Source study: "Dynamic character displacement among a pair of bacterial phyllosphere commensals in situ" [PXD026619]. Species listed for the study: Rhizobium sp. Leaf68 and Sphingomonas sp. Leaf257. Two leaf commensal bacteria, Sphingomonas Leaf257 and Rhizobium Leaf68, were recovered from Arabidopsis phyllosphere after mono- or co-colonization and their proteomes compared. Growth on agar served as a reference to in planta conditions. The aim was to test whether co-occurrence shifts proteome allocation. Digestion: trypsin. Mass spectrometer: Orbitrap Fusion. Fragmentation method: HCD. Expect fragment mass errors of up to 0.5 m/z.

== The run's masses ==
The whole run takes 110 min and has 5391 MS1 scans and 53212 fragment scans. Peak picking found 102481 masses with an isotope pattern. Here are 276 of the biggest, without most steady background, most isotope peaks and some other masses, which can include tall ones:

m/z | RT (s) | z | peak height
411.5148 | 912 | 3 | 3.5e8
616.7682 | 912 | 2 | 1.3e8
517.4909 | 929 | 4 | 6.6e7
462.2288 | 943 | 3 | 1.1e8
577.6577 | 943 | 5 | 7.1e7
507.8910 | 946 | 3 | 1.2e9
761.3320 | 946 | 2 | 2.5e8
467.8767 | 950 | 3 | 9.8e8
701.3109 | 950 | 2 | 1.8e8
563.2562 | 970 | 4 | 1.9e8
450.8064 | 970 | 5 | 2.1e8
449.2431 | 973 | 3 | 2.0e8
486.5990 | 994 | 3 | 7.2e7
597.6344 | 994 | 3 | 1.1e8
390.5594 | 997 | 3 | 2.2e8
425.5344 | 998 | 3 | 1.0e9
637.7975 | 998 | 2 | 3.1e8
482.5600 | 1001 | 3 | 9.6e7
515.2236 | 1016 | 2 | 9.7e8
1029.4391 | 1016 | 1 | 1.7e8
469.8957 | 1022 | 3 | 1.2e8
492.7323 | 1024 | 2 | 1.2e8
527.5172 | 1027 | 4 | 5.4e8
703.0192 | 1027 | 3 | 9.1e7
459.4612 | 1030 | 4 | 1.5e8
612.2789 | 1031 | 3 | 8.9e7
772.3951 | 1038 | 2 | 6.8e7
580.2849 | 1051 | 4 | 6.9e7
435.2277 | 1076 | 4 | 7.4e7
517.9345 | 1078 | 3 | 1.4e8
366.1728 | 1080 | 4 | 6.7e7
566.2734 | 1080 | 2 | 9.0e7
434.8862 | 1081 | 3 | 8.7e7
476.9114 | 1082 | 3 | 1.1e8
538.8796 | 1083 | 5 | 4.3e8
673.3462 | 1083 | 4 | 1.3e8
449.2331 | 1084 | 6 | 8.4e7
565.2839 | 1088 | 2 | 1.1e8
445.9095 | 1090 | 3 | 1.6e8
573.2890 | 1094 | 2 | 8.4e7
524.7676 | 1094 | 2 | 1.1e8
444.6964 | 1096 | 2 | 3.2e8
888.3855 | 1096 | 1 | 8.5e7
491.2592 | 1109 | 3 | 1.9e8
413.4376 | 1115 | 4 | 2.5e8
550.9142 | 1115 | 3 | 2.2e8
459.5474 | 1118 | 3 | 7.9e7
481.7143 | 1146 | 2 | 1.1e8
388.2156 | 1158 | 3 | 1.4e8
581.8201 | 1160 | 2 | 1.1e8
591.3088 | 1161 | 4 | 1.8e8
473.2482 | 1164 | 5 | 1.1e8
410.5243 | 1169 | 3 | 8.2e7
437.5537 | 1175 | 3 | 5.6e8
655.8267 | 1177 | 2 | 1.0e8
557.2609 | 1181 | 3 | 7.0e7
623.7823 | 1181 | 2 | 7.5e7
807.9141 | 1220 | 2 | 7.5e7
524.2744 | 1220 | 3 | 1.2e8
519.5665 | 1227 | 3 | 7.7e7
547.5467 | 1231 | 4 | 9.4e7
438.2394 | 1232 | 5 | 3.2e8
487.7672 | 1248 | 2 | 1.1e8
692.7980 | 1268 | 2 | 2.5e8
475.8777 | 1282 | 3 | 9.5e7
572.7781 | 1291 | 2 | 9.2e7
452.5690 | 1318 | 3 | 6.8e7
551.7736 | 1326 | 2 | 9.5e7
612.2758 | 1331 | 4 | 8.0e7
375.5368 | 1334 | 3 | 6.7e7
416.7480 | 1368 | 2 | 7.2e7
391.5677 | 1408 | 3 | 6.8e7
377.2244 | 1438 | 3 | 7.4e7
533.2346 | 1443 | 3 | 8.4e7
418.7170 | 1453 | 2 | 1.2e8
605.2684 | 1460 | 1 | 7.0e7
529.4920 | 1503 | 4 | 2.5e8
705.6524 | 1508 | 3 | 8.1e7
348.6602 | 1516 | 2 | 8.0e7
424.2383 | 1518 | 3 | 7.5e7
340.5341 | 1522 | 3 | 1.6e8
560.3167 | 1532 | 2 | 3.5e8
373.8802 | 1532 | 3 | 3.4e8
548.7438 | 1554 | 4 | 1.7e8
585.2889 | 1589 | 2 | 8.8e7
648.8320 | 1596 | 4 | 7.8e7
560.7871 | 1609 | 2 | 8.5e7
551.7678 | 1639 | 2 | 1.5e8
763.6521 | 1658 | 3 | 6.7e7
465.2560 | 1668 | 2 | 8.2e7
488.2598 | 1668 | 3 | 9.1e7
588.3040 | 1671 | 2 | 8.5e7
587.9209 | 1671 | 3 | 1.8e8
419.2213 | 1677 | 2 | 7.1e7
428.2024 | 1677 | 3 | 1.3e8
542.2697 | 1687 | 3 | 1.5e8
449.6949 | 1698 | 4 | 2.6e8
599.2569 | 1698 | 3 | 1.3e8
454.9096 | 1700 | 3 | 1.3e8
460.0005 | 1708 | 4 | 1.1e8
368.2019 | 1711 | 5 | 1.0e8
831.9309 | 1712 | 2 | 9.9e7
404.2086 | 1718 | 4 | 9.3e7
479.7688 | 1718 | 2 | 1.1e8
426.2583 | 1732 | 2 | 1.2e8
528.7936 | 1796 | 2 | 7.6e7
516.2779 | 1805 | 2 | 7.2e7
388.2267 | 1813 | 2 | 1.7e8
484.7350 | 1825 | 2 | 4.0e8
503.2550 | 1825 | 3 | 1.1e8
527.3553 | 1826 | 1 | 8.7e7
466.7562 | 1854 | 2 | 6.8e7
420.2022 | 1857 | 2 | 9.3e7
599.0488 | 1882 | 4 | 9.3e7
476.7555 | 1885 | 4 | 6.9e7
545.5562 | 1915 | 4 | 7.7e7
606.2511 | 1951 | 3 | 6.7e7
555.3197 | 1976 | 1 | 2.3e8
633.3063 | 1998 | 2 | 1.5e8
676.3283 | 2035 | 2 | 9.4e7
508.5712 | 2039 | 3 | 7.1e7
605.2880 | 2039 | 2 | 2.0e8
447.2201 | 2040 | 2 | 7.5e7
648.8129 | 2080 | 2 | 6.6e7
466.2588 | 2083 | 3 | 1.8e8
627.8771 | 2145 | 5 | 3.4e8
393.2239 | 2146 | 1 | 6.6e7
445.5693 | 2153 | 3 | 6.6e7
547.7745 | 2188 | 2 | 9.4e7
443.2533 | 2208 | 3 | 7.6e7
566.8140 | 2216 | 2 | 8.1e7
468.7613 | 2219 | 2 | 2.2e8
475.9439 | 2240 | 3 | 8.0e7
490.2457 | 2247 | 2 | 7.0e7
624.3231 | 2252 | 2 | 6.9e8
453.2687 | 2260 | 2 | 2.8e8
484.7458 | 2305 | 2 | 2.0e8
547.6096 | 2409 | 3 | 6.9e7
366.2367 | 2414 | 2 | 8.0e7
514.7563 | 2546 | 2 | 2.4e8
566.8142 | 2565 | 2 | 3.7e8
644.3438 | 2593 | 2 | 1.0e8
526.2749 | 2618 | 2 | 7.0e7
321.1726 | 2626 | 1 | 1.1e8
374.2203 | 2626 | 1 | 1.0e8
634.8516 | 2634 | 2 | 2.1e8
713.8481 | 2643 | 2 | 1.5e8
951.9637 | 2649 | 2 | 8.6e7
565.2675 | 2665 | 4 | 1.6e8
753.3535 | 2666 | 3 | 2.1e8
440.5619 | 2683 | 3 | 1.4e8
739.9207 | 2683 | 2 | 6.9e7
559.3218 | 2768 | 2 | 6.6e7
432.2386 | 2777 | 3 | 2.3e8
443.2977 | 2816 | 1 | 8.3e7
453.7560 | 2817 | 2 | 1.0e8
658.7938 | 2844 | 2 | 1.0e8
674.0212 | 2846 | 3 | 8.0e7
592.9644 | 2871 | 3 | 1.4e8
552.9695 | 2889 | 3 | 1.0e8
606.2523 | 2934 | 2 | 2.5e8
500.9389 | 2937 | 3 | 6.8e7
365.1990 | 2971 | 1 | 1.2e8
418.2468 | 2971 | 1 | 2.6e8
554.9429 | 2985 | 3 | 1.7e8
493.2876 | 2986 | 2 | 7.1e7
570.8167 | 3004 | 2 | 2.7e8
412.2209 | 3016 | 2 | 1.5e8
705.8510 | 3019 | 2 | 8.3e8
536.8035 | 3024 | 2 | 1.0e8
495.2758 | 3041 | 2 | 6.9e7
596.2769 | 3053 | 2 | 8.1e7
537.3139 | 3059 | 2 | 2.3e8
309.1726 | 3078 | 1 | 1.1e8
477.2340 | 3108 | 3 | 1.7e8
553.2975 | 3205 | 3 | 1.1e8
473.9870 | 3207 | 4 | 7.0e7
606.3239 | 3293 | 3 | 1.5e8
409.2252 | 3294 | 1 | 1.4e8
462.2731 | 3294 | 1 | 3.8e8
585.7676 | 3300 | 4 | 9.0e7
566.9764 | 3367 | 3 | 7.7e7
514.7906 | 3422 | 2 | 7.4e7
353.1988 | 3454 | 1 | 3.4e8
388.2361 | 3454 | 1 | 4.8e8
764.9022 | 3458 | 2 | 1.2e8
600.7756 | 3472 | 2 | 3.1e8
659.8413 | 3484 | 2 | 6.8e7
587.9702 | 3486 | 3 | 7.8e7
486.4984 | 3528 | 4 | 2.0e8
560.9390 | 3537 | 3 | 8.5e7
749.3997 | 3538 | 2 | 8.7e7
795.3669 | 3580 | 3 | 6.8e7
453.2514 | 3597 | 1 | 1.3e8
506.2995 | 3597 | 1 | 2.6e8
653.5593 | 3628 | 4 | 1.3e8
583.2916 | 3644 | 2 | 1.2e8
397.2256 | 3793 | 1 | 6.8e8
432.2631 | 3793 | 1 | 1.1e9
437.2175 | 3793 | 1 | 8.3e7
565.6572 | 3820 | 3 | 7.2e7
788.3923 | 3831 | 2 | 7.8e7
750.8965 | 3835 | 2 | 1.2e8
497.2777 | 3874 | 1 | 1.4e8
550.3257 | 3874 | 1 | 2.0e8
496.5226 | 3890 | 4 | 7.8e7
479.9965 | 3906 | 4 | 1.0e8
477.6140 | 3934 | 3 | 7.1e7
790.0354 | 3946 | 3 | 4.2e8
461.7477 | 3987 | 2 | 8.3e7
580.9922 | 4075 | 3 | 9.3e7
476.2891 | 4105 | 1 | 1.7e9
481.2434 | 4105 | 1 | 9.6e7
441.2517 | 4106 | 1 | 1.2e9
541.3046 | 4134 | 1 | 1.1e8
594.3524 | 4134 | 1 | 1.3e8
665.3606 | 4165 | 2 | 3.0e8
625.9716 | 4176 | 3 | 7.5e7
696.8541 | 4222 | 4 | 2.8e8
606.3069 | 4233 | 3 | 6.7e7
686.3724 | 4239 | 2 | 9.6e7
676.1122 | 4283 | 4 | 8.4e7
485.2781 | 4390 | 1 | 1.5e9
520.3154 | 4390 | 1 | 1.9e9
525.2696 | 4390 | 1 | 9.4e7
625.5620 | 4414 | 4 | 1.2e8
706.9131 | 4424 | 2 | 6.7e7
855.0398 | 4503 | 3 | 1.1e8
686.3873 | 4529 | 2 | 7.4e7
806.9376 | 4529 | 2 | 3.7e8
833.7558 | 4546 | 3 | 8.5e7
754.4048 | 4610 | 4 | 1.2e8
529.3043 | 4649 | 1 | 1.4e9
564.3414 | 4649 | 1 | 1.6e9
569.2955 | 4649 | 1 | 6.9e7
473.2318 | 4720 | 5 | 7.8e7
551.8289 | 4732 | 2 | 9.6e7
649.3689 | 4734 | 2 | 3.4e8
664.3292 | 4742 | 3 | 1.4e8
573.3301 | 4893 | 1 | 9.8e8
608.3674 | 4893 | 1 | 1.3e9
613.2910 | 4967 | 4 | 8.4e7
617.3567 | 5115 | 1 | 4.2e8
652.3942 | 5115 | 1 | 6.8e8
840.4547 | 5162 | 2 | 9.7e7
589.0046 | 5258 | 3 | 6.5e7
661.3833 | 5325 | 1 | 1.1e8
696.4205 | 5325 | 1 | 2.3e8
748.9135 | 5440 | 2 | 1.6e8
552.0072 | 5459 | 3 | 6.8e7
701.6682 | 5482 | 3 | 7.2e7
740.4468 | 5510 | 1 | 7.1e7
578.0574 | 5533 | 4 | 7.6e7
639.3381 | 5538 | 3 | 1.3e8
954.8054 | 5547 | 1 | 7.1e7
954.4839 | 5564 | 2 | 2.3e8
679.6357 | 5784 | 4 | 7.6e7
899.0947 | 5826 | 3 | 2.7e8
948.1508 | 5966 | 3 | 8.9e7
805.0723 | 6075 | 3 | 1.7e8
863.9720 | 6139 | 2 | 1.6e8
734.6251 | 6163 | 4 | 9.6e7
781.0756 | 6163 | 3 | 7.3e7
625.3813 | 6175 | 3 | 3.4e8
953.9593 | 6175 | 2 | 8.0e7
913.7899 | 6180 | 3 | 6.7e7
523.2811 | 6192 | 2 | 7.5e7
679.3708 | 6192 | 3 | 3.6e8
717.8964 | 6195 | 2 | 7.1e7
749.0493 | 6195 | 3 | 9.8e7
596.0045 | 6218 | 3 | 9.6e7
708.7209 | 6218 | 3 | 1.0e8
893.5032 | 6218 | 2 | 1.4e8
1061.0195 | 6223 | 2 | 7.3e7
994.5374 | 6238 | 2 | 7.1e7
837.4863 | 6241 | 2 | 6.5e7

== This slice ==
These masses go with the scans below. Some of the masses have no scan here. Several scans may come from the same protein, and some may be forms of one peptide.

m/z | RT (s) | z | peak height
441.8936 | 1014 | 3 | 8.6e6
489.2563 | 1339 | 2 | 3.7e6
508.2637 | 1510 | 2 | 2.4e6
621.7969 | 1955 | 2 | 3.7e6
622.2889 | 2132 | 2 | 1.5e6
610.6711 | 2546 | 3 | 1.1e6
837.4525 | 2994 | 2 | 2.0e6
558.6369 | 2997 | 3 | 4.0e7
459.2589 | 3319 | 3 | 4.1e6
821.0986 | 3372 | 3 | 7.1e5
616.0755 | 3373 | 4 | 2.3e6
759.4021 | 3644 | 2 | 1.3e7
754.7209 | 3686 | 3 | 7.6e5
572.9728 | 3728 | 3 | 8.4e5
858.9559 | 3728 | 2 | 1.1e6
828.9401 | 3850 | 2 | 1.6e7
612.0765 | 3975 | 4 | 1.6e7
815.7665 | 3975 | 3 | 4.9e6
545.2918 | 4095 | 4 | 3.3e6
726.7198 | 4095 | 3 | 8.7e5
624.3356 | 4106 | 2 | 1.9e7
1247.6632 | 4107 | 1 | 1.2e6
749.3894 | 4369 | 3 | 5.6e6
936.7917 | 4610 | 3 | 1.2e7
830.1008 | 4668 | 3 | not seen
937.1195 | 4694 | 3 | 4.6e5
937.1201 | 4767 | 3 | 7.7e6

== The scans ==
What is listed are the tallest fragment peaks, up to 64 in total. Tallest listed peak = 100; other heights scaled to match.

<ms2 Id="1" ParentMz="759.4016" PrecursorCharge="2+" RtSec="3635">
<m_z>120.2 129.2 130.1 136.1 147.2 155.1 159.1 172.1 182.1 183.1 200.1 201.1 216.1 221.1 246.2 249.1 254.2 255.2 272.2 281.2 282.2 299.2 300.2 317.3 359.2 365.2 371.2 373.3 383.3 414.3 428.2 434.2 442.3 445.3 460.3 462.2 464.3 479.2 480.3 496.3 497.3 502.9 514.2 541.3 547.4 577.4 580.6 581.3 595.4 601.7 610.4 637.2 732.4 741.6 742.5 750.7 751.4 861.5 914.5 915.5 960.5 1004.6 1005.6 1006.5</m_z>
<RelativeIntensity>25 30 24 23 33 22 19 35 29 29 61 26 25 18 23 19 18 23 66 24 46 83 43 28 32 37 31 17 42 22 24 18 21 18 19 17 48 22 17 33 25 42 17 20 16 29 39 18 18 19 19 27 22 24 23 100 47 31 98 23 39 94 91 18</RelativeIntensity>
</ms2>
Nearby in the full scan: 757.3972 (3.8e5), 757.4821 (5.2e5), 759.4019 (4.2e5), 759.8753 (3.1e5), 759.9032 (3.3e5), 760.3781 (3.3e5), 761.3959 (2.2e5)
Fragment ions: 120.2 (immonium F), 129.2 (y1-H2O), 147.2 (y1), 172.1 (a2), 182.1 (b2-H2O), 183.1 (b2-NH3), 200.1 (b2), 246.2 (y2), 281.2 (b3-H2O), 282.2 (b3-NH3), 299.2 (b3), 317.3 (y3), 383.3 (b4-NH3), 464.3 (y4), 496.3 (b5-H2O), 502.9 (y9++), 514.2 (b5), 577.4 (y5), 610.4 (y11++), 750.7 (precursor-H2O++), 1004.6 (y9)
Best candidate: QAVTNPDNTIFAVK
Conf.: high, 99%

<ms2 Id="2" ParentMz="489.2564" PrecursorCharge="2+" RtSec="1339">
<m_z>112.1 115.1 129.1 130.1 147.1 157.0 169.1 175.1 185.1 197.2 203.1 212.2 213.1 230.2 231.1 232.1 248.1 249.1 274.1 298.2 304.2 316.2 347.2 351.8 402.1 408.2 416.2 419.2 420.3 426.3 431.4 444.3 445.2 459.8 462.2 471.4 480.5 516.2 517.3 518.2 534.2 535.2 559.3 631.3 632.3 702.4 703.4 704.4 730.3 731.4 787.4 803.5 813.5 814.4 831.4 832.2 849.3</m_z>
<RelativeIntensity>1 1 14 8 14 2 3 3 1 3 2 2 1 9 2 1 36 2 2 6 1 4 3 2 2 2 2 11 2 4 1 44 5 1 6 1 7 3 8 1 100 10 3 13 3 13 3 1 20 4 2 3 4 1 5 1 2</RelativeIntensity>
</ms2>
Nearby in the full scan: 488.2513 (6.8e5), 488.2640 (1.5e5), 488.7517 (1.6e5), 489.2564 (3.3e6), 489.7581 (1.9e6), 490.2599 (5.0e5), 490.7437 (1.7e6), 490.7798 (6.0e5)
Fragment ions: 129.1 (a1 or y1-H2O), 147.1 (y1), 230.2 (y2-H2O), 248.1 (y2), 316.2 (b5++), 347.2 (y3), 402.1 (b3-NH3), 416.2 (b7++), 419.2 (b3), 420.3 (b3 isotope), 426.3 (y4-H2O), 444.3 (y4), 445.2 (y4 isotope), 516.2 (b4-H2O), 517.3 (b4-NH3), 518.2 (b4-NH3 isotope), 534.2 (b4), 535.2 (b4 isotope), 559.3 (y5), 631.3 (b5), 632.3 (b5 isotope), 702.4 (a6), 730.3 (b6), 731.4 (b6 isotope), 813.5 (b7-H2O), 831.4 (b7), 832.2 (b7 isotope)
Best candidate: RFDDPVTK
Conf.: high, 99%

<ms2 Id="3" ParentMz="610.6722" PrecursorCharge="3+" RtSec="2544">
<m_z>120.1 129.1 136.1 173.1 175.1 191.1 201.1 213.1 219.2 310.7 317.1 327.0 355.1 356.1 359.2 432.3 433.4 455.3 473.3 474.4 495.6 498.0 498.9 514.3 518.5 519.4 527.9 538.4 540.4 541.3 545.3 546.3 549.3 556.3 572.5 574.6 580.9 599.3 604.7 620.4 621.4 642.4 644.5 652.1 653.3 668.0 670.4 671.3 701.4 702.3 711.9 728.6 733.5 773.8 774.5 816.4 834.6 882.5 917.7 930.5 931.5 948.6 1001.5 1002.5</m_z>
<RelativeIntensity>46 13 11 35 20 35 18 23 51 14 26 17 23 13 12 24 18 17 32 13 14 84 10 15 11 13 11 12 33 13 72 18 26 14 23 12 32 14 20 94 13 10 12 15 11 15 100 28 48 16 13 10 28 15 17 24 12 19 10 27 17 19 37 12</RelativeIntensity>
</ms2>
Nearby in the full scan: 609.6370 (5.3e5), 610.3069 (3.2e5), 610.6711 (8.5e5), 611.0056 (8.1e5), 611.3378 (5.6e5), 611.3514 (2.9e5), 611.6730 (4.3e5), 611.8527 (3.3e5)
Fragment ions: 120.1 (immonium F), 129.1 (a1), 175.1 (y1), 310.7 (y5++), 455.3 (b4), 473.3 (y4), 474.4 (y4 isotope), 540.4 (b10-H2O++), 549.3 (b10++), 556.3 (b5), 580.9 (y10++), 604.7 (precursor-H2O+++), 620.4 (y5), 621.4 (y5 isotope), 642.4 (a6), 670.4 (b6), 671.3 (b6 isotope), 733.5 (y6), 834.6 (y7), 882.5 (b8), 948.6 (y8)
Best candidate: RQAVTNPDNTIFAVKR
Conf.: high, 99%

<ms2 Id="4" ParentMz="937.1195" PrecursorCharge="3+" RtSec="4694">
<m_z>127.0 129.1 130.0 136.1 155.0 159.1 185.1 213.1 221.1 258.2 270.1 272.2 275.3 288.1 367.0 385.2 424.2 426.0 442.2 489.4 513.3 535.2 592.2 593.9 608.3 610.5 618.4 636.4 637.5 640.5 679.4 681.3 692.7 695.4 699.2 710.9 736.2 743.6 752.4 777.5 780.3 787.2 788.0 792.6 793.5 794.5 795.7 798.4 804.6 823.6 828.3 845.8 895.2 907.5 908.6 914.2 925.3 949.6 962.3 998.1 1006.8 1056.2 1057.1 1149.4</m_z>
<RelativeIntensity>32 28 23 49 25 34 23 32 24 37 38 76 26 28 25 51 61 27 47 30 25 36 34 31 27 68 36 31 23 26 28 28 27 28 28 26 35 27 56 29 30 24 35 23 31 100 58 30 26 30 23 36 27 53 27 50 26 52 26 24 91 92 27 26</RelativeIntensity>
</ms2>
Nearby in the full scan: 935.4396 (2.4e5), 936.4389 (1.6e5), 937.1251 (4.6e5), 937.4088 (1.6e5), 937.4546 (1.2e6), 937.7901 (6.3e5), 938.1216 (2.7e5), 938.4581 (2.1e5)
Fragment ions: 127.0 (a2), 129.1 (y1-H2O), 136.1 (immonium Y), 155.0 (b2), 159.1 (immonium W), 270.1 (b3), 275.3 (y2), 424.2 (b5-H2O), 442.2 (b5), 489.4 (y4), 513.3 (b6), 610.5 (y11++), 636.4 (y5), 681.3 (b7-H2O), 699.2 (b7), 752.4 (b15++), 780.3 (b8-H2O), 794.5 (y7), 795.7 (y7 isotope), 798.4 (b8), 907.5 (y8), 908.6 (y8 isotope), 914.2 (y17++), 949.6 (y18++), 1006.8 (y19++), 1056.2 (y20++), 1149.4 (y21++)
Best candidate: GPN[+0.9840]GDAWVNAGGKDYSPSQISAFTLQK
Conf.: high, 98%

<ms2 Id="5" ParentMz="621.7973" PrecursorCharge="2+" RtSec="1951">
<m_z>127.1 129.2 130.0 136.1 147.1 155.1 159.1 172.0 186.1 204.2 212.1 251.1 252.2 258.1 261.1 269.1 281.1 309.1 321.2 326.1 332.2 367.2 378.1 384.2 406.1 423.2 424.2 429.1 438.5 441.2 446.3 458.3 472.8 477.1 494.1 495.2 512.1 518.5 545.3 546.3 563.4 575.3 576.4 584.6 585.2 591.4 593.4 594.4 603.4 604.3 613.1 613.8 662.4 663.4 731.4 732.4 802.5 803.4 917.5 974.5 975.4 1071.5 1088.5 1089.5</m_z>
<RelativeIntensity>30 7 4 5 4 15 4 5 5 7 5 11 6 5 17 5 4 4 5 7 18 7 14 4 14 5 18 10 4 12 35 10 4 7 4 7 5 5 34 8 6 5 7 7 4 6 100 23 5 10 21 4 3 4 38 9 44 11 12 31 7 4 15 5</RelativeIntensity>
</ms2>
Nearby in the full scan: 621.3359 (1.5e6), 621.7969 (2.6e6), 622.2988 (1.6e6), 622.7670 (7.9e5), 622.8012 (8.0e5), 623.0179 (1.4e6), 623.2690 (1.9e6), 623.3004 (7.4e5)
Fragment ions: 127.1 (a2), 129.2 (y1-H2O), 147.1 (y1), 155.1 (b2), 159.1 (immonium W), 186.1 (y2-H2O), 204.2 (y2), 251.1 (b3-H2O), 261.1 (y3), 269.1 (b3), 309.1 (b4-NH3), 326.1 (b4), 332.2 (y4), 423.2 (b5-H2O), 424.2 (b5-NH3), 429.1 (y5-NH3), 441.2 (b5), 446.3 (y5), 495.2 (b6-NH3), 545.3 (y6), 546.3 (y6 isotope), 593.4 (y12++), 613.1 (precursor-H2O++), 731.4 (y7), 732.4 (y7 isotope), 802.5 (y8), 803.4 (y8 isotope), 917.5 (y9), 974.5 (y10), 975.4 (y10 isotope), 1071.5 (y11-NH3), 1088.5 (y11), 1089.5 (y11 isotope)
Best candidate: GPNGDAWVNAGGK
Conf.: high, 99%

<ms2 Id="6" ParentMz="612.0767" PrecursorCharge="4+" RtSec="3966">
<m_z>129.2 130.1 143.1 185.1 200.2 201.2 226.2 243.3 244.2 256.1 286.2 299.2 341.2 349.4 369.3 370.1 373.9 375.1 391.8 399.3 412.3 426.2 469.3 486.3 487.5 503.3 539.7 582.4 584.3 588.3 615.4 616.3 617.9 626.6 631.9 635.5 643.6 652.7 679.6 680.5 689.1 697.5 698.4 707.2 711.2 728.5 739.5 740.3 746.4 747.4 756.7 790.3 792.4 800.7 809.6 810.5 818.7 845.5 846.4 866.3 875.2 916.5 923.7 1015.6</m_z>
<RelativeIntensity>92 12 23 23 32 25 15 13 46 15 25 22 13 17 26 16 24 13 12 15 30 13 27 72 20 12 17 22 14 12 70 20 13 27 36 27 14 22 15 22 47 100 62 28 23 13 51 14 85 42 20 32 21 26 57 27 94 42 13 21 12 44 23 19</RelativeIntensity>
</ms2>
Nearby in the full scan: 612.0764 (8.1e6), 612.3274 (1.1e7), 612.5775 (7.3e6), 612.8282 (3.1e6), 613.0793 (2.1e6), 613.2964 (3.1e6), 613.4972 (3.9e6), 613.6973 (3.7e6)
Fragment ions: 129.2 (y1-H2O), 200.2 (b2), 226.2 (y2-H2O), 244.2 (y2), 299.2 (b3), 349.4 (b7++), 373.9 (y7++), 412.3 (b4), 469.3 (b5), 486.3 (y5), 582.4 (b6), 588.3 (y11++), 615.4 (y6), 616.3 (y6 isotope), 631.9 (y12++), 689.1 (y13++), 697.5 (b7), 739.5 (y14++), 746.4 (y7), 747.4 (y7 isotope), 756.7 (b15-H2O++), 790.3 (y15++), 818.7 (y16++), 845.5 (y8), 846.4 (y8 isotope), 875.2 (y17++), 916.5 (y9), 1015.6 (y10)
Best candidate: AKVIGIDLGTTNSC[+57.0215]VAVMEGGKPK
Conf.: high, 99%

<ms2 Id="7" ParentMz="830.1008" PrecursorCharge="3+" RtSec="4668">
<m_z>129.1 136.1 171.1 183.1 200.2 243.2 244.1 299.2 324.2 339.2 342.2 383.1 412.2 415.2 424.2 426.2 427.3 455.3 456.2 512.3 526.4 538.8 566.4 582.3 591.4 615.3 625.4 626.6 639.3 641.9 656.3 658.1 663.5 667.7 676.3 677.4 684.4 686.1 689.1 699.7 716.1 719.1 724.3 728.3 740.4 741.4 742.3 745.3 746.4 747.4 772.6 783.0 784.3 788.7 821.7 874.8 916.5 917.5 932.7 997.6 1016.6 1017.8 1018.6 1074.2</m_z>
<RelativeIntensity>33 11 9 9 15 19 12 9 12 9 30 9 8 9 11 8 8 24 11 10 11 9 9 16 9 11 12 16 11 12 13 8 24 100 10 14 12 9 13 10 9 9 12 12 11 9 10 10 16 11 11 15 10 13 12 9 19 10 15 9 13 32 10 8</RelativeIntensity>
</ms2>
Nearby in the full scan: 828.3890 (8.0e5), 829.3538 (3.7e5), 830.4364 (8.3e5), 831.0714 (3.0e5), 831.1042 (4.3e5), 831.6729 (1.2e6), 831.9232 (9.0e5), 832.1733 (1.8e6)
Compared with scan 6, this peptide measures about 43.00 Da heavier. Recurring here: that scan's y6, y7, y9 and y13++. Shifted by that mass: scan 6's b2 to 243.2, b3 to 342.2, b4 to 455.3, b5 to 512.3, b6 to 625.4.
Fragment ions: 129.1 (y1-H2O), 243.2 (b2), 324.2 (b3-H2O), 342.2 (b3), 412.2 (y4-NH3), 455.3 (b4), 512.3 (b5), 615.3 (y6), 625.4 (b6), 689.1 (y13++), 740.4 (b7), 746.4 (y7), 916.5 (y9), 917.5 (y9 isotope), 932.7 (y18++), 997.6 (y10-H2O), 1017.8 (y20++), 1074.2 (y21++)
Best candidate: [+43.0058]-AKVIGIDLGTTNSC[+57.0215]VAVMEGGKPK
Conf.: medium, 70%

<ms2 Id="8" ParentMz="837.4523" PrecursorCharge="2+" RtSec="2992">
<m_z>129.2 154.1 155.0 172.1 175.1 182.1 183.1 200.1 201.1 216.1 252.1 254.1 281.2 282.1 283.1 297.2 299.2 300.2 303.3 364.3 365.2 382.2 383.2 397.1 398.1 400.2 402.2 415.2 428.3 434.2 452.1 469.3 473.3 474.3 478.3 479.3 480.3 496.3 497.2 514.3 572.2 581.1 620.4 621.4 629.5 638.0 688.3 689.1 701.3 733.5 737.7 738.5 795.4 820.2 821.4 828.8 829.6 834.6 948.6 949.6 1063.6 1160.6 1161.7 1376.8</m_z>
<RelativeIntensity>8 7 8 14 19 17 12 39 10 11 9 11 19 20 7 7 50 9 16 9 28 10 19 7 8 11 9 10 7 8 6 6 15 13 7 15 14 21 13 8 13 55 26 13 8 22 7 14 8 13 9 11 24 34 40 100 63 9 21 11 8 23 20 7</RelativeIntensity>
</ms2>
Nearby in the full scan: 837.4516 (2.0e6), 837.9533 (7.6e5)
Relative to scan 1, this peptide measures about 156.10 Da heavier. Shared peaks include scan 1's b2, b3 and b5. Moved by the same mass: scan 1's y1 to 303.3 (y2 here), y2 to 402.2 (y3 here), y3 to 473.3 (y4 here), y4 to 620.4 (y5 here), y5 to 733.5 (y6 here).
Fragment ions: 172.1 (a2), 175.1 (y1), 182.1 (b2-H2O), 200.1 (b2), 281.2 (b3-H2O), 282.1 (b3-NH3), 299.2 (b3), 303.3 (y2), 382.2 (b4-H2O), 383.2 (b4-NH3), 400.2 (b4), 402.2 (y3), 473.3 (y4), 496.3 (b5-H2O), 514.3 (b5), 581.1 (y10++), 620.4 (y5), 621.4 (y5 isotope), 638.0 (y11++), 688.3 (y12++), 733.5 (y6), 828.8 (precursor-H2O++), 834.6 (y7), 948.6 (y8), 949.6 (y8 isotope), 1063.6 (y9), 1160.6 (y10), 1161.7 (y10 isotope)
Best candidate: QAVTNPDNTIFAVKR
Conf.: high, 99%

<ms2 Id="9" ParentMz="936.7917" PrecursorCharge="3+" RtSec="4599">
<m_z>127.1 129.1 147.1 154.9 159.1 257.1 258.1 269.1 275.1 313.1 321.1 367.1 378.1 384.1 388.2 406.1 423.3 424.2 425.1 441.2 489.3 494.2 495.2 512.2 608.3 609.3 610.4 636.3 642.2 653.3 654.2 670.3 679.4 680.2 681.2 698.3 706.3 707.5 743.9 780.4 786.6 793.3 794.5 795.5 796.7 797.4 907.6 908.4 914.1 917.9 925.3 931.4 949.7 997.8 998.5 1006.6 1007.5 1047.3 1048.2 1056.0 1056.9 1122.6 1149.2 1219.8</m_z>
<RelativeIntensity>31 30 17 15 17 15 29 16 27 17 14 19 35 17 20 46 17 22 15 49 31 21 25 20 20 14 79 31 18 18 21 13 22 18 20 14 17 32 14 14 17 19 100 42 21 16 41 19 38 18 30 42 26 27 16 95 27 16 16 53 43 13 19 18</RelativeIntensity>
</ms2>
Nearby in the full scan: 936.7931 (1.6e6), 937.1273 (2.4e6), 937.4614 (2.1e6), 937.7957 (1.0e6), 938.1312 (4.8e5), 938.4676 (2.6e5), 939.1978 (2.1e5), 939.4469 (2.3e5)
Against scan 4, the neutral mass is about 0.98 Da lighter. The peaks in common include scan 4's y5, y7, y8, y17++, y18++, y19++, y20++ and y21++.
Fragment ions: 127.1 (a2), 129.1 (y1-H2O), 147.1 (y1), 159.1 (immonium W), 269.1 (b3), 275.1 (y2), 388.2 (y3), 424.2 (b5-NH3), 441.2 (b5), 489.3 (y4), 494.2 (b6-H2O), 495.2 (b6-NH3), 512.2 (b6), 636.3 (y5), 670.3 (b14++ or a7), 681.2 (b7-NH3), 698.3 (b7), 707.5 (y6), 780.4 (b8-NH3), 786.6 (b16-H2O++), 793.3 (y14++), 794.5 (y7), 797.4 (b8), 907.6 (y8), 908.4 (y8 isotope), 914.1 (y17++), 917.9 (y26+++), 949.7 (y18++), 1006.6 (y19++), 1056.0 (y20++), 1122.6 (y10), 1149.2 (y21++), 1219.8 (y11)
Best candidate: GPNGDAWVNAGGKDYSPSQISAFTLQK
Conf.: high, 99%

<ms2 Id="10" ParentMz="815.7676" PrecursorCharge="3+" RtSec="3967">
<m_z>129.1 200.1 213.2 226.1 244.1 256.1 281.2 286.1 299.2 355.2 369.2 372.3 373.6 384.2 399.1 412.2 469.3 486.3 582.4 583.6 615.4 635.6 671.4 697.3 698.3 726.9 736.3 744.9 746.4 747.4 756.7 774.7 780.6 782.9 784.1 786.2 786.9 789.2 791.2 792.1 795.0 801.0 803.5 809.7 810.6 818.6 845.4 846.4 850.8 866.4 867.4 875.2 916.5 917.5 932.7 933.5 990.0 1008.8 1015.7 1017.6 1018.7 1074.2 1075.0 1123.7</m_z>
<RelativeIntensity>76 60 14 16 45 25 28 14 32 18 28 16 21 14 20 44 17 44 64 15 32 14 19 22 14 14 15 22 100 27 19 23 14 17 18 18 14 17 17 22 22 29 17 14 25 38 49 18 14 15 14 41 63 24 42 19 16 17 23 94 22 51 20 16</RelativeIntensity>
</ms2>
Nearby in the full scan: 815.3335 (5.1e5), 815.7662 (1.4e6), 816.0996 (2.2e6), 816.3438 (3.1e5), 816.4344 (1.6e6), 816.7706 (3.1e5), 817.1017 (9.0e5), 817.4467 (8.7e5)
Same neutral mass as scan 6, in a different charge state and at about the same time. The peaks in common include scan 6's y5, y6, y7, y8, y9, y10, y16++ and y17++.
Fragment ions: 129.1 (y1-H2O), 200.1 (b2), 244.1 (y2), 281.2 (b3-H2O), 299.2 (b3), 372.3 (y3), 412.2 (b4), 469.3 (b5), 486.3 (y5), 582.4 (b6), 583.6 (b6 isotope), 615.4 (y6), 697.3 (b7), 746.4 (y7), 747.4 (y7 isotope), 792.1 (b16-H2O++ or y23+++), 801.0 (b16++), 810.6 (b8), 818.6 (y16++), 845.4 (y8), 846.4 (y8 isotope), 850.8 (b17++), 875.2 (y17++), 916.5 (y9), 917.5 (y9 isotope), 932.7 (y18++), 1015.7 (y10), 1017.6 (y20++), 1074.2 (y21++), 1123.7 (y22++)
Best candidate: AKVIGIDLGTTNSC[+57.0215]VAVMEGGKPK
Conf.: high, 99%

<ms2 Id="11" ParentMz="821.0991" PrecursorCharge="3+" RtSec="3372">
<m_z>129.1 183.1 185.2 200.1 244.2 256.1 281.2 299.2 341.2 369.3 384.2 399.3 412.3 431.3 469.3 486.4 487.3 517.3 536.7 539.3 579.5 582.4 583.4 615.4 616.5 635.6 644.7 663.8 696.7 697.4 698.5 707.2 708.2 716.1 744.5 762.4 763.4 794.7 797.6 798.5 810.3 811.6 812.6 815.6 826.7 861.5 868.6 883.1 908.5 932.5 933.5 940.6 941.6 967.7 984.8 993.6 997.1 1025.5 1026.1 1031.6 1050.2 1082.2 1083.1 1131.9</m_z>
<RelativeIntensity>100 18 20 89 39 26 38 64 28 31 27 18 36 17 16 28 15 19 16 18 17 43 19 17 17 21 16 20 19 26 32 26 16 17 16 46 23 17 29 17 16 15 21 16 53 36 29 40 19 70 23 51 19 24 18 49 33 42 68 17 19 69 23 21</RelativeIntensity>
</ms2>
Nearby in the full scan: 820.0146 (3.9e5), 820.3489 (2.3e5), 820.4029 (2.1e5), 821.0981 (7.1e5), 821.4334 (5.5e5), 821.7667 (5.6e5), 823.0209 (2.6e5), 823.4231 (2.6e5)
Relative to scan 10, this peptide measures about 15.99 Da heavier. Recurring here: scan 10's b3, b4, b5, b6, b7, y2, y5 and y6. Shifted by that mass, divided by the ion's charge: scan 10's y7 to 762.4, y8 to 861.5, y9 to 932.5, y10 to 1031.6, y16++ to 826.7.
Fragment ions: 129.1 (y1-H2O), 183.1 (b2-NH3), 200.1 (b2), 244.2 (y2), 281.2 (b3-H2O), 299.2 (b3), 412.3 (b4), 431.3 (y8++), 469.3 (b5), 486.4 (y5), 582.4 (b6), 583.4 (b6 isotope), 615.4 (y6), 696.7 (y13++), 697.4 (b7), 716.1 (b14++), 762.4 (y7), 763.4 (y7 isotope), 797.6 (y23+++ or y15++), 826.7 (y16++), 861.5 (y8), 883.1 (y17++), 932.5 (y9), 933.5 (y9 isotope), 940.6 (y18++), 997.1 (y19++), 1025.5 (y20++), 1031.6 (y10), 1082.2 (y21++), 1131.9 (y22++)
Best candidate: AKVIGIDLGTTNSC[+57.0215]VAVM[+15.9949]EGGKPK
Conf.: high, 99%

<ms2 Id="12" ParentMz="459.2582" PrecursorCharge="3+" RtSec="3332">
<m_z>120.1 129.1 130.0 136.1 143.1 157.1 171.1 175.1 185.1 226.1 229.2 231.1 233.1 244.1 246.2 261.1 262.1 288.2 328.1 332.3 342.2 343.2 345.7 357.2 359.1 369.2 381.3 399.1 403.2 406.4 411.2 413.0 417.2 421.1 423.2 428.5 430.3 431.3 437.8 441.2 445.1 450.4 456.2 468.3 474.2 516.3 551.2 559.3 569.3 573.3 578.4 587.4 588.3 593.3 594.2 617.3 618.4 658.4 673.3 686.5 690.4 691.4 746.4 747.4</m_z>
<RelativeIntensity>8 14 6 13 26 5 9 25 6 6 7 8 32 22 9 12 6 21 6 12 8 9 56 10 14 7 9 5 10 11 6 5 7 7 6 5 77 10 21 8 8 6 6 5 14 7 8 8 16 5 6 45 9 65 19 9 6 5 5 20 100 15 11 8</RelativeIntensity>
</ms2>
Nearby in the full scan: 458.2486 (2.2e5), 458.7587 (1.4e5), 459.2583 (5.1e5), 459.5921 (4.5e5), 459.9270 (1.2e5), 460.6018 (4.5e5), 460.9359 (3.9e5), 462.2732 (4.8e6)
Fragment ions: 136.1 (immonium Y), 157.1 (y1-H2O), 175.1 (y1), 229.2 (y2-NH3), 244.1 (b2), 246.2 (y2), 342.2 (y3-NH3), 345.7 (y6++), 359.1 (y3), 430.3 (y4), 431.3 (y4 isotope), 456.2 (b4-H2O), 474.2 (b4), 516.3 (y9++), 559.3 (a5), 569.3 (b5-H2O), 587.4 (b5), 588.3 (b5 isotope), 593.3 (y5), 594.2 (y5 isotope), 673.3 (y6-NH3), 686.5 (b6), 690.4 (y6), 691.4 (y6 isotope)
Best candidate: KDTELVPYAIAR
Conf.: high, 99%

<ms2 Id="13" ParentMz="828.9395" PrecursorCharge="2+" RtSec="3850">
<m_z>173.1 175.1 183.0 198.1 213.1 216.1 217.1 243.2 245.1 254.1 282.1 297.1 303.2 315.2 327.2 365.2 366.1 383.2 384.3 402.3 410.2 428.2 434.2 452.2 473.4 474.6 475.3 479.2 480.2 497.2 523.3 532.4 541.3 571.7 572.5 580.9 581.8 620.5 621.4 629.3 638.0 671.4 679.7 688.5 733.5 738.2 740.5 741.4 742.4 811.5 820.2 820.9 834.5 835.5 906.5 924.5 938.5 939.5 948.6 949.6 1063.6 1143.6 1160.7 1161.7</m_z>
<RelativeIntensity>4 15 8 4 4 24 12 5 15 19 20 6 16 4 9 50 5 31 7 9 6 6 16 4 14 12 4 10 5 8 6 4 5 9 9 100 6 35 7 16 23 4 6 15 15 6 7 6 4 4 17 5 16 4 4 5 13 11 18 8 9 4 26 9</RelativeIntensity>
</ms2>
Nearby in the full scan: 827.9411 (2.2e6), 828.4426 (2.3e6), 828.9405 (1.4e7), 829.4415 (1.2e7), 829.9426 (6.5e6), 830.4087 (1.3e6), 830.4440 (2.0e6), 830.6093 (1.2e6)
Against scan 8, the neutral mass is about 17.03 Da lighter. Shared peaks include scan 8's y6, y7, y8, y9, y10, y10++, y11++ and y12++. Moved by the same mass: that scan's b2 to 183.0, b3 to 282.1, b4 to 383.2, b5 to 497.2.
Fragment ions: 175.1 (y1), 183.0 (b2), 254.1 (a3), 282.1 (b3), 303.2 (y2), 365.2 (b4-H2O), 383.2 (b4), 402.3 (y3), 473.4 (y4), 479.2 (b5-H2O), 497.2 (b5), 523.3 (y9-H2O++), 532.4 (y9++), 580.9 (y10++), 620.5 (y5), 621.4 (y5 isotope), 638.0 (y11++), 688.5 (y12++), 733.5 (y6), 820.2 (precursor-H2O++), 834.5 (y7), 835.5 (y7 isotope), 906.5 (b9-H2O), 924.5 (b9), 948.6 (y8), 949.6 (y8 isotope), 1063.6 (y9), 1143.6 (y10-NH3), 1160.7 (y10), 1161.7 (y10 isotope)
Best candidate: [-17.0265]-QAVTNPDNTIFAVKR
Conf.: high, 99%

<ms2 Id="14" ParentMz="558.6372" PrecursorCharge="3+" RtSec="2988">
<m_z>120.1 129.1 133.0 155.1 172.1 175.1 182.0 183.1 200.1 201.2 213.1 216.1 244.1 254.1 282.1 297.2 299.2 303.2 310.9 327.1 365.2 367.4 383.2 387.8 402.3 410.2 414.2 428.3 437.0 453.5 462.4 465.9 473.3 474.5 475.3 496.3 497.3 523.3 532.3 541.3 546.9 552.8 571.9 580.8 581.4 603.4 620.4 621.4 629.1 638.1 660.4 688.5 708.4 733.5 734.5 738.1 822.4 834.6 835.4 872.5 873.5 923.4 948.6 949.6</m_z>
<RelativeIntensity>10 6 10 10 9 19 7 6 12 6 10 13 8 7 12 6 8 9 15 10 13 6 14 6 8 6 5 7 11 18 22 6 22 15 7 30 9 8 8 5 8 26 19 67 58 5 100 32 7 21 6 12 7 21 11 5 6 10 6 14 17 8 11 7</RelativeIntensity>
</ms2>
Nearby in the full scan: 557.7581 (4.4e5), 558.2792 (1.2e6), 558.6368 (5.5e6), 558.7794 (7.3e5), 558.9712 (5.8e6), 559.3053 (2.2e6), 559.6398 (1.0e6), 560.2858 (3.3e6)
The same neutral mass as scan 8, in a different charge state and at about the same time. Recurring here: scan 8's y4, y5, y6, y7, y8, y10++, y11++ and y12++.
Fragment ions: 120.1 (immonium F), 172.1 (a2), 175.1 (y1), 182.0 (b2-H2O), 200.1 (b2), 282.1 (b3-NH3), 299.2 (b3), 303.2 (y2), 367.4 (y6++), 383.2 (b4-NH3), 402.3 (y3), 462.4 (b9-H2O++), 465.9 (y8-H2O++), 473.3 (y4), 496.3 (b5-H2O), 523.3 (y9-H2O++), 532.3 (y9++), 552.8 (precursor-H2O+++), 571.9 (y10-H2O++), 580.8 (y10++), 603.4 (y5-NH3), 620.4 (y5), 621.4 (y5 isotope), 638.1 (y11++), 688.5 (y12++), 708.4 (b7-H2O), 733.5 (y6), 734.5 (y6 isotope), 738.1 (y13++), 822.4 (b8-H2O), 834.6 (y7), 835.4 (y7 isotope), 923.4 (b9-H2O), 948.6 (y8), 949.6 (y8 isotope)
Best candidate: QAVTNPDNTIFAVKR
Conf.: high, 99%

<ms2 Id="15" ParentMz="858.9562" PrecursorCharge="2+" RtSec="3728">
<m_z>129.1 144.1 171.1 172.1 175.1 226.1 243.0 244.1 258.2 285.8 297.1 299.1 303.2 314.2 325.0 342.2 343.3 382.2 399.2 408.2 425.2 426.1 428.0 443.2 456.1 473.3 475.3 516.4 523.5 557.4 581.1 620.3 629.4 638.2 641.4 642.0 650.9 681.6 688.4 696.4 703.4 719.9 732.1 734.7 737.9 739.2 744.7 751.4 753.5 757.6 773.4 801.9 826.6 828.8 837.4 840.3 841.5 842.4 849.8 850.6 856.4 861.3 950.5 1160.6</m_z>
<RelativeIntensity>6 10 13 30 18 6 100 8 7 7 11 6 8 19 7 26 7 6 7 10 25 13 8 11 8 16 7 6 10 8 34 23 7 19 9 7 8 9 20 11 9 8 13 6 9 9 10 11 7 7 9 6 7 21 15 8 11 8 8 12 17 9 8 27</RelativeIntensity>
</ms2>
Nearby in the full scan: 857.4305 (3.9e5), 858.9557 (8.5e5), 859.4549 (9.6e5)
Against scan 8, the neutral mass is about 43.01 Da heavier. Recurring here: scan 8's y1, y2, y4, y5, y10, y10++ and y12++. Moved by the same mass: scan 8's b2 to 243.0, b3 to 342.2, b4 to 443.2, b5 to 557.4.
Fragment ions: 144.1 (a1), 172.1 (b1), 175.1 (y1), 226.1 (b2-NH3), 243.0 (b2), 303.2 (y2), 314.2 (a3), 325.0 (b3-NH3), 342.2 (b3), 425.2 (b4-H2O), 443.2 (b4), 473.3 (y4), 557.4 (b5), 581.1 (y10++), 620.3 (y5), 688.4 (y12++), 737.9 (y13++), 751.4 (b7-H2O), 773.4 (y14++), 849.8 (precursor-H2O++), 1160.6 (y10)
Best candidate: [+43.0058]-QAVTNPDNTIFAVKR
Conf.: fairly high, 90%

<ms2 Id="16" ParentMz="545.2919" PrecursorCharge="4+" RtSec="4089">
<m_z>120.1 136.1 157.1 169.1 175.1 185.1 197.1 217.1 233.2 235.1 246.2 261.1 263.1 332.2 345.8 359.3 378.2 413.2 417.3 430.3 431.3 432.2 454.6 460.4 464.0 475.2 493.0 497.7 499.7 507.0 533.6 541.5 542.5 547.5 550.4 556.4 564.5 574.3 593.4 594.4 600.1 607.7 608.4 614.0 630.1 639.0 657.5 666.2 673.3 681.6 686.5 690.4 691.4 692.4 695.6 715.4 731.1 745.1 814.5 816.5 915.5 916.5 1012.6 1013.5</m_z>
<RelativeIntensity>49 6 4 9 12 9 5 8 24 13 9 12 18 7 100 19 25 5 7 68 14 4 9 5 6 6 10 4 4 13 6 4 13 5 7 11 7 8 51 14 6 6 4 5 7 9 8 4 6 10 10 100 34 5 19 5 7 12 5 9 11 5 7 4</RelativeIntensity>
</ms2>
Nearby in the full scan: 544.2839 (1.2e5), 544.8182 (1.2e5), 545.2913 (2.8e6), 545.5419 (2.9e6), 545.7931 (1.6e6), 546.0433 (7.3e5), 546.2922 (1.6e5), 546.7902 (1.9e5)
Compared with scan 12, the neutral mass is about 802.39 Da heavier. Recurring here: that scan's y1, y2, y3, y4, y5, y6 and y6++.
Fragment ions: 120.1 (immonium F), 136.1 (immonium Y), 157.1 (y1-H2O), 175.1 (y1), 235.1 (a2), 246.2 (y2), 263.1 (b2), 345.8 (y6++), 359.3 (y3), 378.2 (b3), 430.3 (y4), 431.3 (y4 isotope), 475.2 (b4), 574.3 (b5), 593.4 (y5), 594.4 (y5 isotope), 639.0 (b11++), 686.5 (b12-H2O++), 690.4 (y6), 691.4 (y6 isotope), 695.6 (b12++), 745.1 (b13++)
Best candidate: FDDPVTKKDTELVPYAIAR
Conf.: high, 99%

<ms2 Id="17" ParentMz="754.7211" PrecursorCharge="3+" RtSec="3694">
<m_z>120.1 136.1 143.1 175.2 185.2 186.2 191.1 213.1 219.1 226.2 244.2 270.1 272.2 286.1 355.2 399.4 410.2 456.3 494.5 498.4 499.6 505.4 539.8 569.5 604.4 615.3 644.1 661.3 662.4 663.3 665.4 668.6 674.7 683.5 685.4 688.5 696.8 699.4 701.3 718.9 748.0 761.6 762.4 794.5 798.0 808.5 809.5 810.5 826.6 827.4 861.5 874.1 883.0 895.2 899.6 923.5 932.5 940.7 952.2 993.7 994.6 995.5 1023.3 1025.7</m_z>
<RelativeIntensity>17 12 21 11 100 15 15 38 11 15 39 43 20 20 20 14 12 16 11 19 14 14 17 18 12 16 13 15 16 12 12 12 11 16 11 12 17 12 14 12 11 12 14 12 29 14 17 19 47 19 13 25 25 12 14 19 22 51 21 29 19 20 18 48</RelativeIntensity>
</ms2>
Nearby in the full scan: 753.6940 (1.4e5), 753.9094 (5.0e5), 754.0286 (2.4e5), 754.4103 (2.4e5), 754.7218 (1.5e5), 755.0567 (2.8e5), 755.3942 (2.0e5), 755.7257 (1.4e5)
Against scan 11, this peptide measures about 199.13 Da lighter. Recurring here: scan 11's y7, y8, y9, y13++, y16++, y17++, y18++ and y20++. Shifted by that mass: that scan's b4 to 213.1 (b2 here), b5 to 270.1 (b3 here), b7 to 498.4 (b5 here).
Fragment ions: 185.2 (a2), 213.1 (b2), 226.2 (y2-H2O), 244.2 (y2), 270.1 (b3), 498.4 (b5), 615.3 (y6), 696.8 (y13++), 762.4 (y7), 798.0 (y15++), 826.6 (y16++), 861.5 (y8), 883.0 (y17++), 932.5 (y9), 940.7 (y18++), 1025.7 (y20++)
Best candidate: VIGIDLGTTNSC[+57.0215]VAVM[+15.9949]EGGKPK
Conf.: high, 99%

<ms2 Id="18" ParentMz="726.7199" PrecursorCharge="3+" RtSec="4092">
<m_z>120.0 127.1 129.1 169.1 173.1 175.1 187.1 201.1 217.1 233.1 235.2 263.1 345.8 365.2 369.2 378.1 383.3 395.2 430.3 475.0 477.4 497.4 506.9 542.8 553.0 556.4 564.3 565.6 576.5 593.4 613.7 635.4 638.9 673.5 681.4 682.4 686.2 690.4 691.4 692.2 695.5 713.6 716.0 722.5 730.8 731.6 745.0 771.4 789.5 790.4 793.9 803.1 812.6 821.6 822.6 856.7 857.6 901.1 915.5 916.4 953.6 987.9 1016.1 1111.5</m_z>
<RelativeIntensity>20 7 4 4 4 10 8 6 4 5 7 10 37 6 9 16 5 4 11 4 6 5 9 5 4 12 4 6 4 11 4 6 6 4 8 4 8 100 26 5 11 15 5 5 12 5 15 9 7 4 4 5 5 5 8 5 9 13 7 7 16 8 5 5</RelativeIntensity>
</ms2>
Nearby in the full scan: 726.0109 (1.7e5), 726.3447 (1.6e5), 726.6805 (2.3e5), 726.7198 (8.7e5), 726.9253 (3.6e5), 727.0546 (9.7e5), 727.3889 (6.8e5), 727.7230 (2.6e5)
Same neutral mass as scan 16, at another charge and at about the same time. Recurring here: scan 16's b11++, b12++, b13++, y1, y4, y5, y6 and y6++.
Fragment ions: 120.0 (immonium F), 175.1 (y1), 235.2 (a2), 263.1 (b2), 345.8 (y6++), 378.1 (b3), 430.3 (y4), 475.0 (b4), 593.4 (y5), 638.9 (b11++), 690.4 (y6), 691.4 (y6 isotope), 695.5 (b12++), 745.0 (b13++), 771.4 (y7-H2O), 789.5 (y7), 790.4 (y7 isotope), 803.1 (y14++), 901.1 (y16++), 1016.1 (y18++)
Best candidate: FDDPVTKKDTELVPYAIAR
Conf.: high, 99%

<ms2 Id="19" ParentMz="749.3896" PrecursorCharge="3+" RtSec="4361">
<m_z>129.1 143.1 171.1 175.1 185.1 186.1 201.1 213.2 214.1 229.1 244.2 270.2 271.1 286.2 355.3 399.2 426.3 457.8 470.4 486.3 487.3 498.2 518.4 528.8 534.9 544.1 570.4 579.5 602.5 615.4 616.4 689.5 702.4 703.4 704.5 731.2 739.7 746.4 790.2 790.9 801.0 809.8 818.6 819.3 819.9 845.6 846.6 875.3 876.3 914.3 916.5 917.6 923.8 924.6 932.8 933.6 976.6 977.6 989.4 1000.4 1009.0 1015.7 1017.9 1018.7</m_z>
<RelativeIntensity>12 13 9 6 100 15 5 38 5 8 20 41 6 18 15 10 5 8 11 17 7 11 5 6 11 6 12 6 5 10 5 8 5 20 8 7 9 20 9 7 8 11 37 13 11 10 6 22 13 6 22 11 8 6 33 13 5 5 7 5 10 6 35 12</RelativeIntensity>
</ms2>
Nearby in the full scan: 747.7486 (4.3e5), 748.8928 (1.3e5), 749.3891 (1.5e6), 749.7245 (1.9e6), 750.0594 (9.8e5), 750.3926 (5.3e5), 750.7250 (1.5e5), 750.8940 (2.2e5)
Relative to scan 17, the neutral mass is about 15.99 Da lighter. The peaks in common include scan 17's b2, b3, b5, y2 and y6. Moved by the same mass, divided by the ion's charge: scan 17's y7 to 746.4, y8 to 845.6, y9 to 916.5, y15++ to 790.2, y16++ to 818.6.
Fragment ions: 129.1 (y1-H2O), 185.1 (a2), 213.2 (b2), 244.2 (y2), 270.2 (b3), 355.3 (y3-NH3 or a4), 486.3 (y5), 487.3 (y5 isotope), 498.2 (b5), 615.4 (y6), 739.7 (y14++), 746.4 (y7), 790.2 (y15++), 818.6 (y16++), 845.6 (y8), 846.6 (y8 isotope), 875.3 (y17++), 916.5 (y9), 917.6 (y9 isotope), 932.8 (y18++), 1015.7 (y10), 1017.9 (y20++)
Best candidate: VIGIDLGTTNSC[+57.0215]VAVMEGGKPK
Conf.: high, 99%

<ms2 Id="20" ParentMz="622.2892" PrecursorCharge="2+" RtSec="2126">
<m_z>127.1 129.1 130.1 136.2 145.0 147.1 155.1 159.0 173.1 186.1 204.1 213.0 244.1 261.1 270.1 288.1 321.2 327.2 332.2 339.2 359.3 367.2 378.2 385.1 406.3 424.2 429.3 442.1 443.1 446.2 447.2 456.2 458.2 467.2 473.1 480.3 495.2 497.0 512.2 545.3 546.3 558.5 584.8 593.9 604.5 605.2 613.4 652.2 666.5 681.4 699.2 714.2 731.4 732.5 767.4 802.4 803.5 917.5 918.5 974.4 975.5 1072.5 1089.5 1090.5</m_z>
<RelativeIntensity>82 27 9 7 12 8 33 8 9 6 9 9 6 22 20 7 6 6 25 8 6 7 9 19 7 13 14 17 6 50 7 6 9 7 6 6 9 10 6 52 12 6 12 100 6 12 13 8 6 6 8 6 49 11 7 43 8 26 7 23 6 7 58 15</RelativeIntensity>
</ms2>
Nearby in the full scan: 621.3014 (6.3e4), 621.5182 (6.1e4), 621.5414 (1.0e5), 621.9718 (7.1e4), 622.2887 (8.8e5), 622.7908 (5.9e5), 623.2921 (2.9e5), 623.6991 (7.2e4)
Compared with scan 5, this peptide measures about 0.98 Da heavier. Shared peaks include that scan's y3, y4, y5, y6, y7, y8, y9 and y10.
Fragment ions: 127.1 (a2), 129.1 (y1-H2O), 147.1 (y1), 155.1 (b2), 159.0 (immonium W), 186.1 (y2-H2O), 204.1 (y2), 244.1 (y3-NH3), 261.1 (y3), 270.1 (b3), 327.2 (b4), 332.2 (y4), 424.2 (b5-H2O), 429.3 (y5-NH3), 442.1 (b5), 443.1 (b5 isotope), 446.2 (y5), 447.2 (y5 isotope), 495.2 (b6-H2O), 545.3 (y6), 546.3 (y6 isotope), 584.8 (y12-H2O++), 593.9 (y12++), 613.4 (precursor-H2O++), 681.4 (b7-H2O), 699.2 (b7), 731.4 (y7), 732.5 (y7 isotope), 802.4 (y8), 803.5 (y8 isotope), 917.5 (y9), 918.5 (y9 isotope), 974.4 (y10), 975.5 (y10 isotope), 1072.5 (y11-NH3), 1089.5 (y11), 1090.5 (y11 isotope)
Best candidate: GPN[+0.9840]GDAWVNAGGK
Conf.: high, 99%

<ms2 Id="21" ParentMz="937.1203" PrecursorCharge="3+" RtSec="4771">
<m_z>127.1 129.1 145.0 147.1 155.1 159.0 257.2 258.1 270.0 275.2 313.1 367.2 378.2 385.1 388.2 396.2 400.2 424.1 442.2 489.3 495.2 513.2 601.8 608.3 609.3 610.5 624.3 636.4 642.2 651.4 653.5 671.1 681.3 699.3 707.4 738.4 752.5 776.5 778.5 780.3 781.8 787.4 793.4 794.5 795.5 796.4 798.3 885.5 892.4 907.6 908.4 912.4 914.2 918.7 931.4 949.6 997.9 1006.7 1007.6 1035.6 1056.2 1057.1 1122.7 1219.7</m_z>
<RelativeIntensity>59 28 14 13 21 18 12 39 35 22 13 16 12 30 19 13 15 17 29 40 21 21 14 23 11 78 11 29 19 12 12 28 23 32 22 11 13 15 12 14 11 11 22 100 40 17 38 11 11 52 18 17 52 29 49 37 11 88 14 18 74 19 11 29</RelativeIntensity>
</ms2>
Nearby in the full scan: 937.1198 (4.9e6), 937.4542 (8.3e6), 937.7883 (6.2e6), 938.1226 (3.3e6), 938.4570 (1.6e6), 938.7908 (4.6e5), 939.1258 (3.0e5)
Same precursor as scan 4. The peaks in common include that scan's y5, y7, y8, y11++, y17++, y18++, y19++ and y20++.
Fragment ions: 127.1 (a2), 147.1 (y1), 155.1 (b2), 159.0 (immonium W), 257.2 (y2-H2O or b6++), 258.1 (y2-NH3), 270.0 (b3), 275.2 (y2), 388.2 (y3), 424.1 (b5-H2O), 442.2 (b5), 489.3 (y4), 495.2 (b6-H2O), 513.2 (b6), 610.5 (y11++), 636.4 (y5), 681.3 (b7-H2O), 699.3 (b7), 707.4 (y6), 752.5 (b15++), 776.5 (y7-H2O), 780.3 (b8-H2O), 794.5 (y7), 795.5 (y7 isotope), 798.3 (b8), 885.5 (y16++), 907.6 (y8), 908.4 (y8 isotope), 912.4 (b9), 914.2 (y17++), 931.4 (precursor-H2O+++), 949.6 (y18++), 1006.7 (y19++), 1035.6 (y9), 1056.2 (y20++), 1122.7 (y10), 1219.7 (y11)
Best candidate: GPN[+0.9840]GDAWVNAGGKDYSPSQISAFTLQK
Conf.: high, 98%

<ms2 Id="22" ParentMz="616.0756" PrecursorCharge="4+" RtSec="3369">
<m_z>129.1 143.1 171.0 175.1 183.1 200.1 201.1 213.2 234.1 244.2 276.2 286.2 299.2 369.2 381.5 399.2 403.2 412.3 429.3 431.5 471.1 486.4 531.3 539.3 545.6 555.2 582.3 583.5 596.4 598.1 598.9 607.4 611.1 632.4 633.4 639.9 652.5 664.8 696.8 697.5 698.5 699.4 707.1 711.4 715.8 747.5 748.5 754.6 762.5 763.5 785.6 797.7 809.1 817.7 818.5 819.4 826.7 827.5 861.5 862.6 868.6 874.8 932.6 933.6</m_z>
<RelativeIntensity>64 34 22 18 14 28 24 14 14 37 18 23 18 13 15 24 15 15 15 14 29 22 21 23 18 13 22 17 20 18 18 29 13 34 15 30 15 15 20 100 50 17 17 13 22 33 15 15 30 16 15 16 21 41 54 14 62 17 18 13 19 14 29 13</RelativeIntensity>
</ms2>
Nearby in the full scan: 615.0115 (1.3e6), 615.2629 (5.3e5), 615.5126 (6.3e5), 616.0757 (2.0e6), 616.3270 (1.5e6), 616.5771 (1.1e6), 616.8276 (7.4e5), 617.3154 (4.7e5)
The same neutral mass as scan 11, at another charge and at about the same time. The peaks in common include scan 11's b7, y2, y5, y7, y8, y9, y13++ and y16++.
Fragment ions: 129.1 (y1-H2O), 200.1 (b2), 244.2 (y2), 299.2 (b3), 412.3 (b4), 429.3 (y4), 486.4 (y5), 596.4 (y11++), 639.9 (y12++), 696.8 (y13++), 697.5 (b7), 698.5 (b7 isotope), 707.1 (b14-H2O++), 747.5 (y14++), 762.5 (y7), 763.5 (y7 isotope), 826.7 (y16++), 861.5 (y8), 932.6 (y9), 933.6 (y9 isotope)
Best candidate: AKVIGIDLGTTNSC[+57.0215]VAVM[+15.9949]EGGKPK
Conf.: high, 99%

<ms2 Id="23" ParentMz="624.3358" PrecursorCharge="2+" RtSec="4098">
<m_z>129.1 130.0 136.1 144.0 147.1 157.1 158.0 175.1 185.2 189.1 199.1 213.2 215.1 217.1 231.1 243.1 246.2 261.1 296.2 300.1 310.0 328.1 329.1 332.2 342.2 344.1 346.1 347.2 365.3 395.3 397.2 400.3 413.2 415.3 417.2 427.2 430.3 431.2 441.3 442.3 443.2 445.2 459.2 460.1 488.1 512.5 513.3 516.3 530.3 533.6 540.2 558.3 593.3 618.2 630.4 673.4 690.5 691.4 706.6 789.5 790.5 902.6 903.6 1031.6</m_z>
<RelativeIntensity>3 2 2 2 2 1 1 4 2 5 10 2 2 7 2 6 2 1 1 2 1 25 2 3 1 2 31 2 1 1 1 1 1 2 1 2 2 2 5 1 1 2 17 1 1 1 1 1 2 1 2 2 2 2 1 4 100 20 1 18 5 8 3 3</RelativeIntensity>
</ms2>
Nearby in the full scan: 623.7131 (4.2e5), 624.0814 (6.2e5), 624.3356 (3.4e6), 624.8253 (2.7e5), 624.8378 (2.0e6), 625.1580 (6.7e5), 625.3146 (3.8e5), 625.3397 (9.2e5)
Compared with scan 12, the neutral mass is about 128.10 Da lighter. Shared peaks include scan 12's y1, y2, y4, y5 and y6. Moved by the same mass: that scan's b4 to 346.1 (b3 here), b5 to 459.2 (b4 here), b6 to 558.3 (b5 here).
Fragment ions: 175.1 (y1), 189.1 (a2), 199.1 (b2-H2O), 217.1 (b2), 246.2 (y2), 328.1 (b3-H2O), 346.1 (b3), 430.3 (y4), 431.2 (a4), 441.3 (b4-H2O), 442.3 (b4-H2O isotope), 459.2 (b4), 460.1 (b4 isotope), 540.2 (b5-H2O), 558.3 (b5), 593.3 (y5), 673.4 (y6-NH3), 690.5 (y6), 691.4 (y6 isotope), 789.5 (y7), 902.6 (y8), 903.6 (y8 isotope), 1031.6 (y9)
Best candidate: DTELVPYAIAR
Conf.: high, 99%

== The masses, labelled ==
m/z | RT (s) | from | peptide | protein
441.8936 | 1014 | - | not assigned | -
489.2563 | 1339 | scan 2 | RFDDPVTK | dnaK
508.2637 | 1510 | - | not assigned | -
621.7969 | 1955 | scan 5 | GPNGDAWVNAGGK | dnaK
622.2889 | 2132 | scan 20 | GPN[+0.9840]GDAWVNAGGK | dnaK
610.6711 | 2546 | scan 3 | RQAVTNPDNTIFAVKR | dnaK
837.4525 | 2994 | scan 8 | QAVTNPDNTIFAVKR | dnaK
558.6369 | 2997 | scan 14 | QAVTNPDNTIFAVKR | dnaK
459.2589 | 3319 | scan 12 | KDTELVPYAIAR | dnaK
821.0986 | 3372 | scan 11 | AKVIGIDLGTTNSC[+57.0215]VAVM[+15.9949]EGGKPK | dnaK
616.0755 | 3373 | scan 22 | AKVIGIDLGTTNSC[+57.0215]VAVM[+15.9949]EGGKPK | dnaK
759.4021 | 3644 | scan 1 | QAVTNPDNTIFAVK | dnaK
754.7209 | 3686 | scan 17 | VIGIDLGTTNSC[+57.0215]VAVM[+15.9949]EGGKPK | dnaK
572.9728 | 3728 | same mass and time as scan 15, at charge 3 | [+43.0058]-QAVTNPDNTIFAVKR | dnaK
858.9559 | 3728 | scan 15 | [+43.0058]-QAVTNPDNTIFAVKR | dnaK
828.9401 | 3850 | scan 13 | [-17.0265]-QAVTNPDNTIFAVKR | dnaK
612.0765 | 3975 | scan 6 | AKVIGIDLGTTNSC[+57.0215]VAVMEGGKPK | dnaK
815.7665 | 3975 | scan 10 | AKVIGIDLGTTNSC[+57.0215]VAVMEGGKPK | dnaK
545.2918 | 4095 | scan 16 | FDDPVTKKDTELVPYAIAR | dnaK
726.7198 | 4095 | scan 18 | FDDPVTKKDTELVPYAIAR | dnaK
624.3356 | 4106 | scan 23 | DTELVPYAIAR | dnaK
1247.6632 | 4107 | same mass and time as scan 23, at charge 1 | DTELVPYAIAR | dnaK
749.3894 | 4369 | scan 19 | VIGIDLGTTNSC[+57.0215]VAVMEGGKPK | dnaK
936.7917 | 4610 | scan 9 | GPNGDAWVNAGGKDYSPSQISAFTLQK | dnaK
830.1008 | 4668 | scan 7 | [+43.0058]-AKVIGIDLGTTNSC[+57.0215]VAVMEGGKPK (uncertain) | dnaK, if the peptide is right
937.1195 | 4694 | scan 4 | GPN[+0.9840]GDAWVNAGGKDYSPSQISAFTLQK | dnaK
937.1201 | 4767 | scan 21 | GPN[+0.9840]GDAWVNAGGKDYSPSQISAFTLQK | dnaK

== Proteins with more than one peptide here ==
- Scans 1, 2, 3, 4, 5, 6, 8, 9, 10, 11, 12, 13, 14, 15, 16, 17, 18, 19, 20, 21, 22 and 23: 11 peptides of Chaperone protein DnaK (dnaK, A0A147J436, Sphingomonas sanguinis). These scans cover residues 2-25, 56-71 and 76-122 of its 632 residues. Scan 7 may belong here too.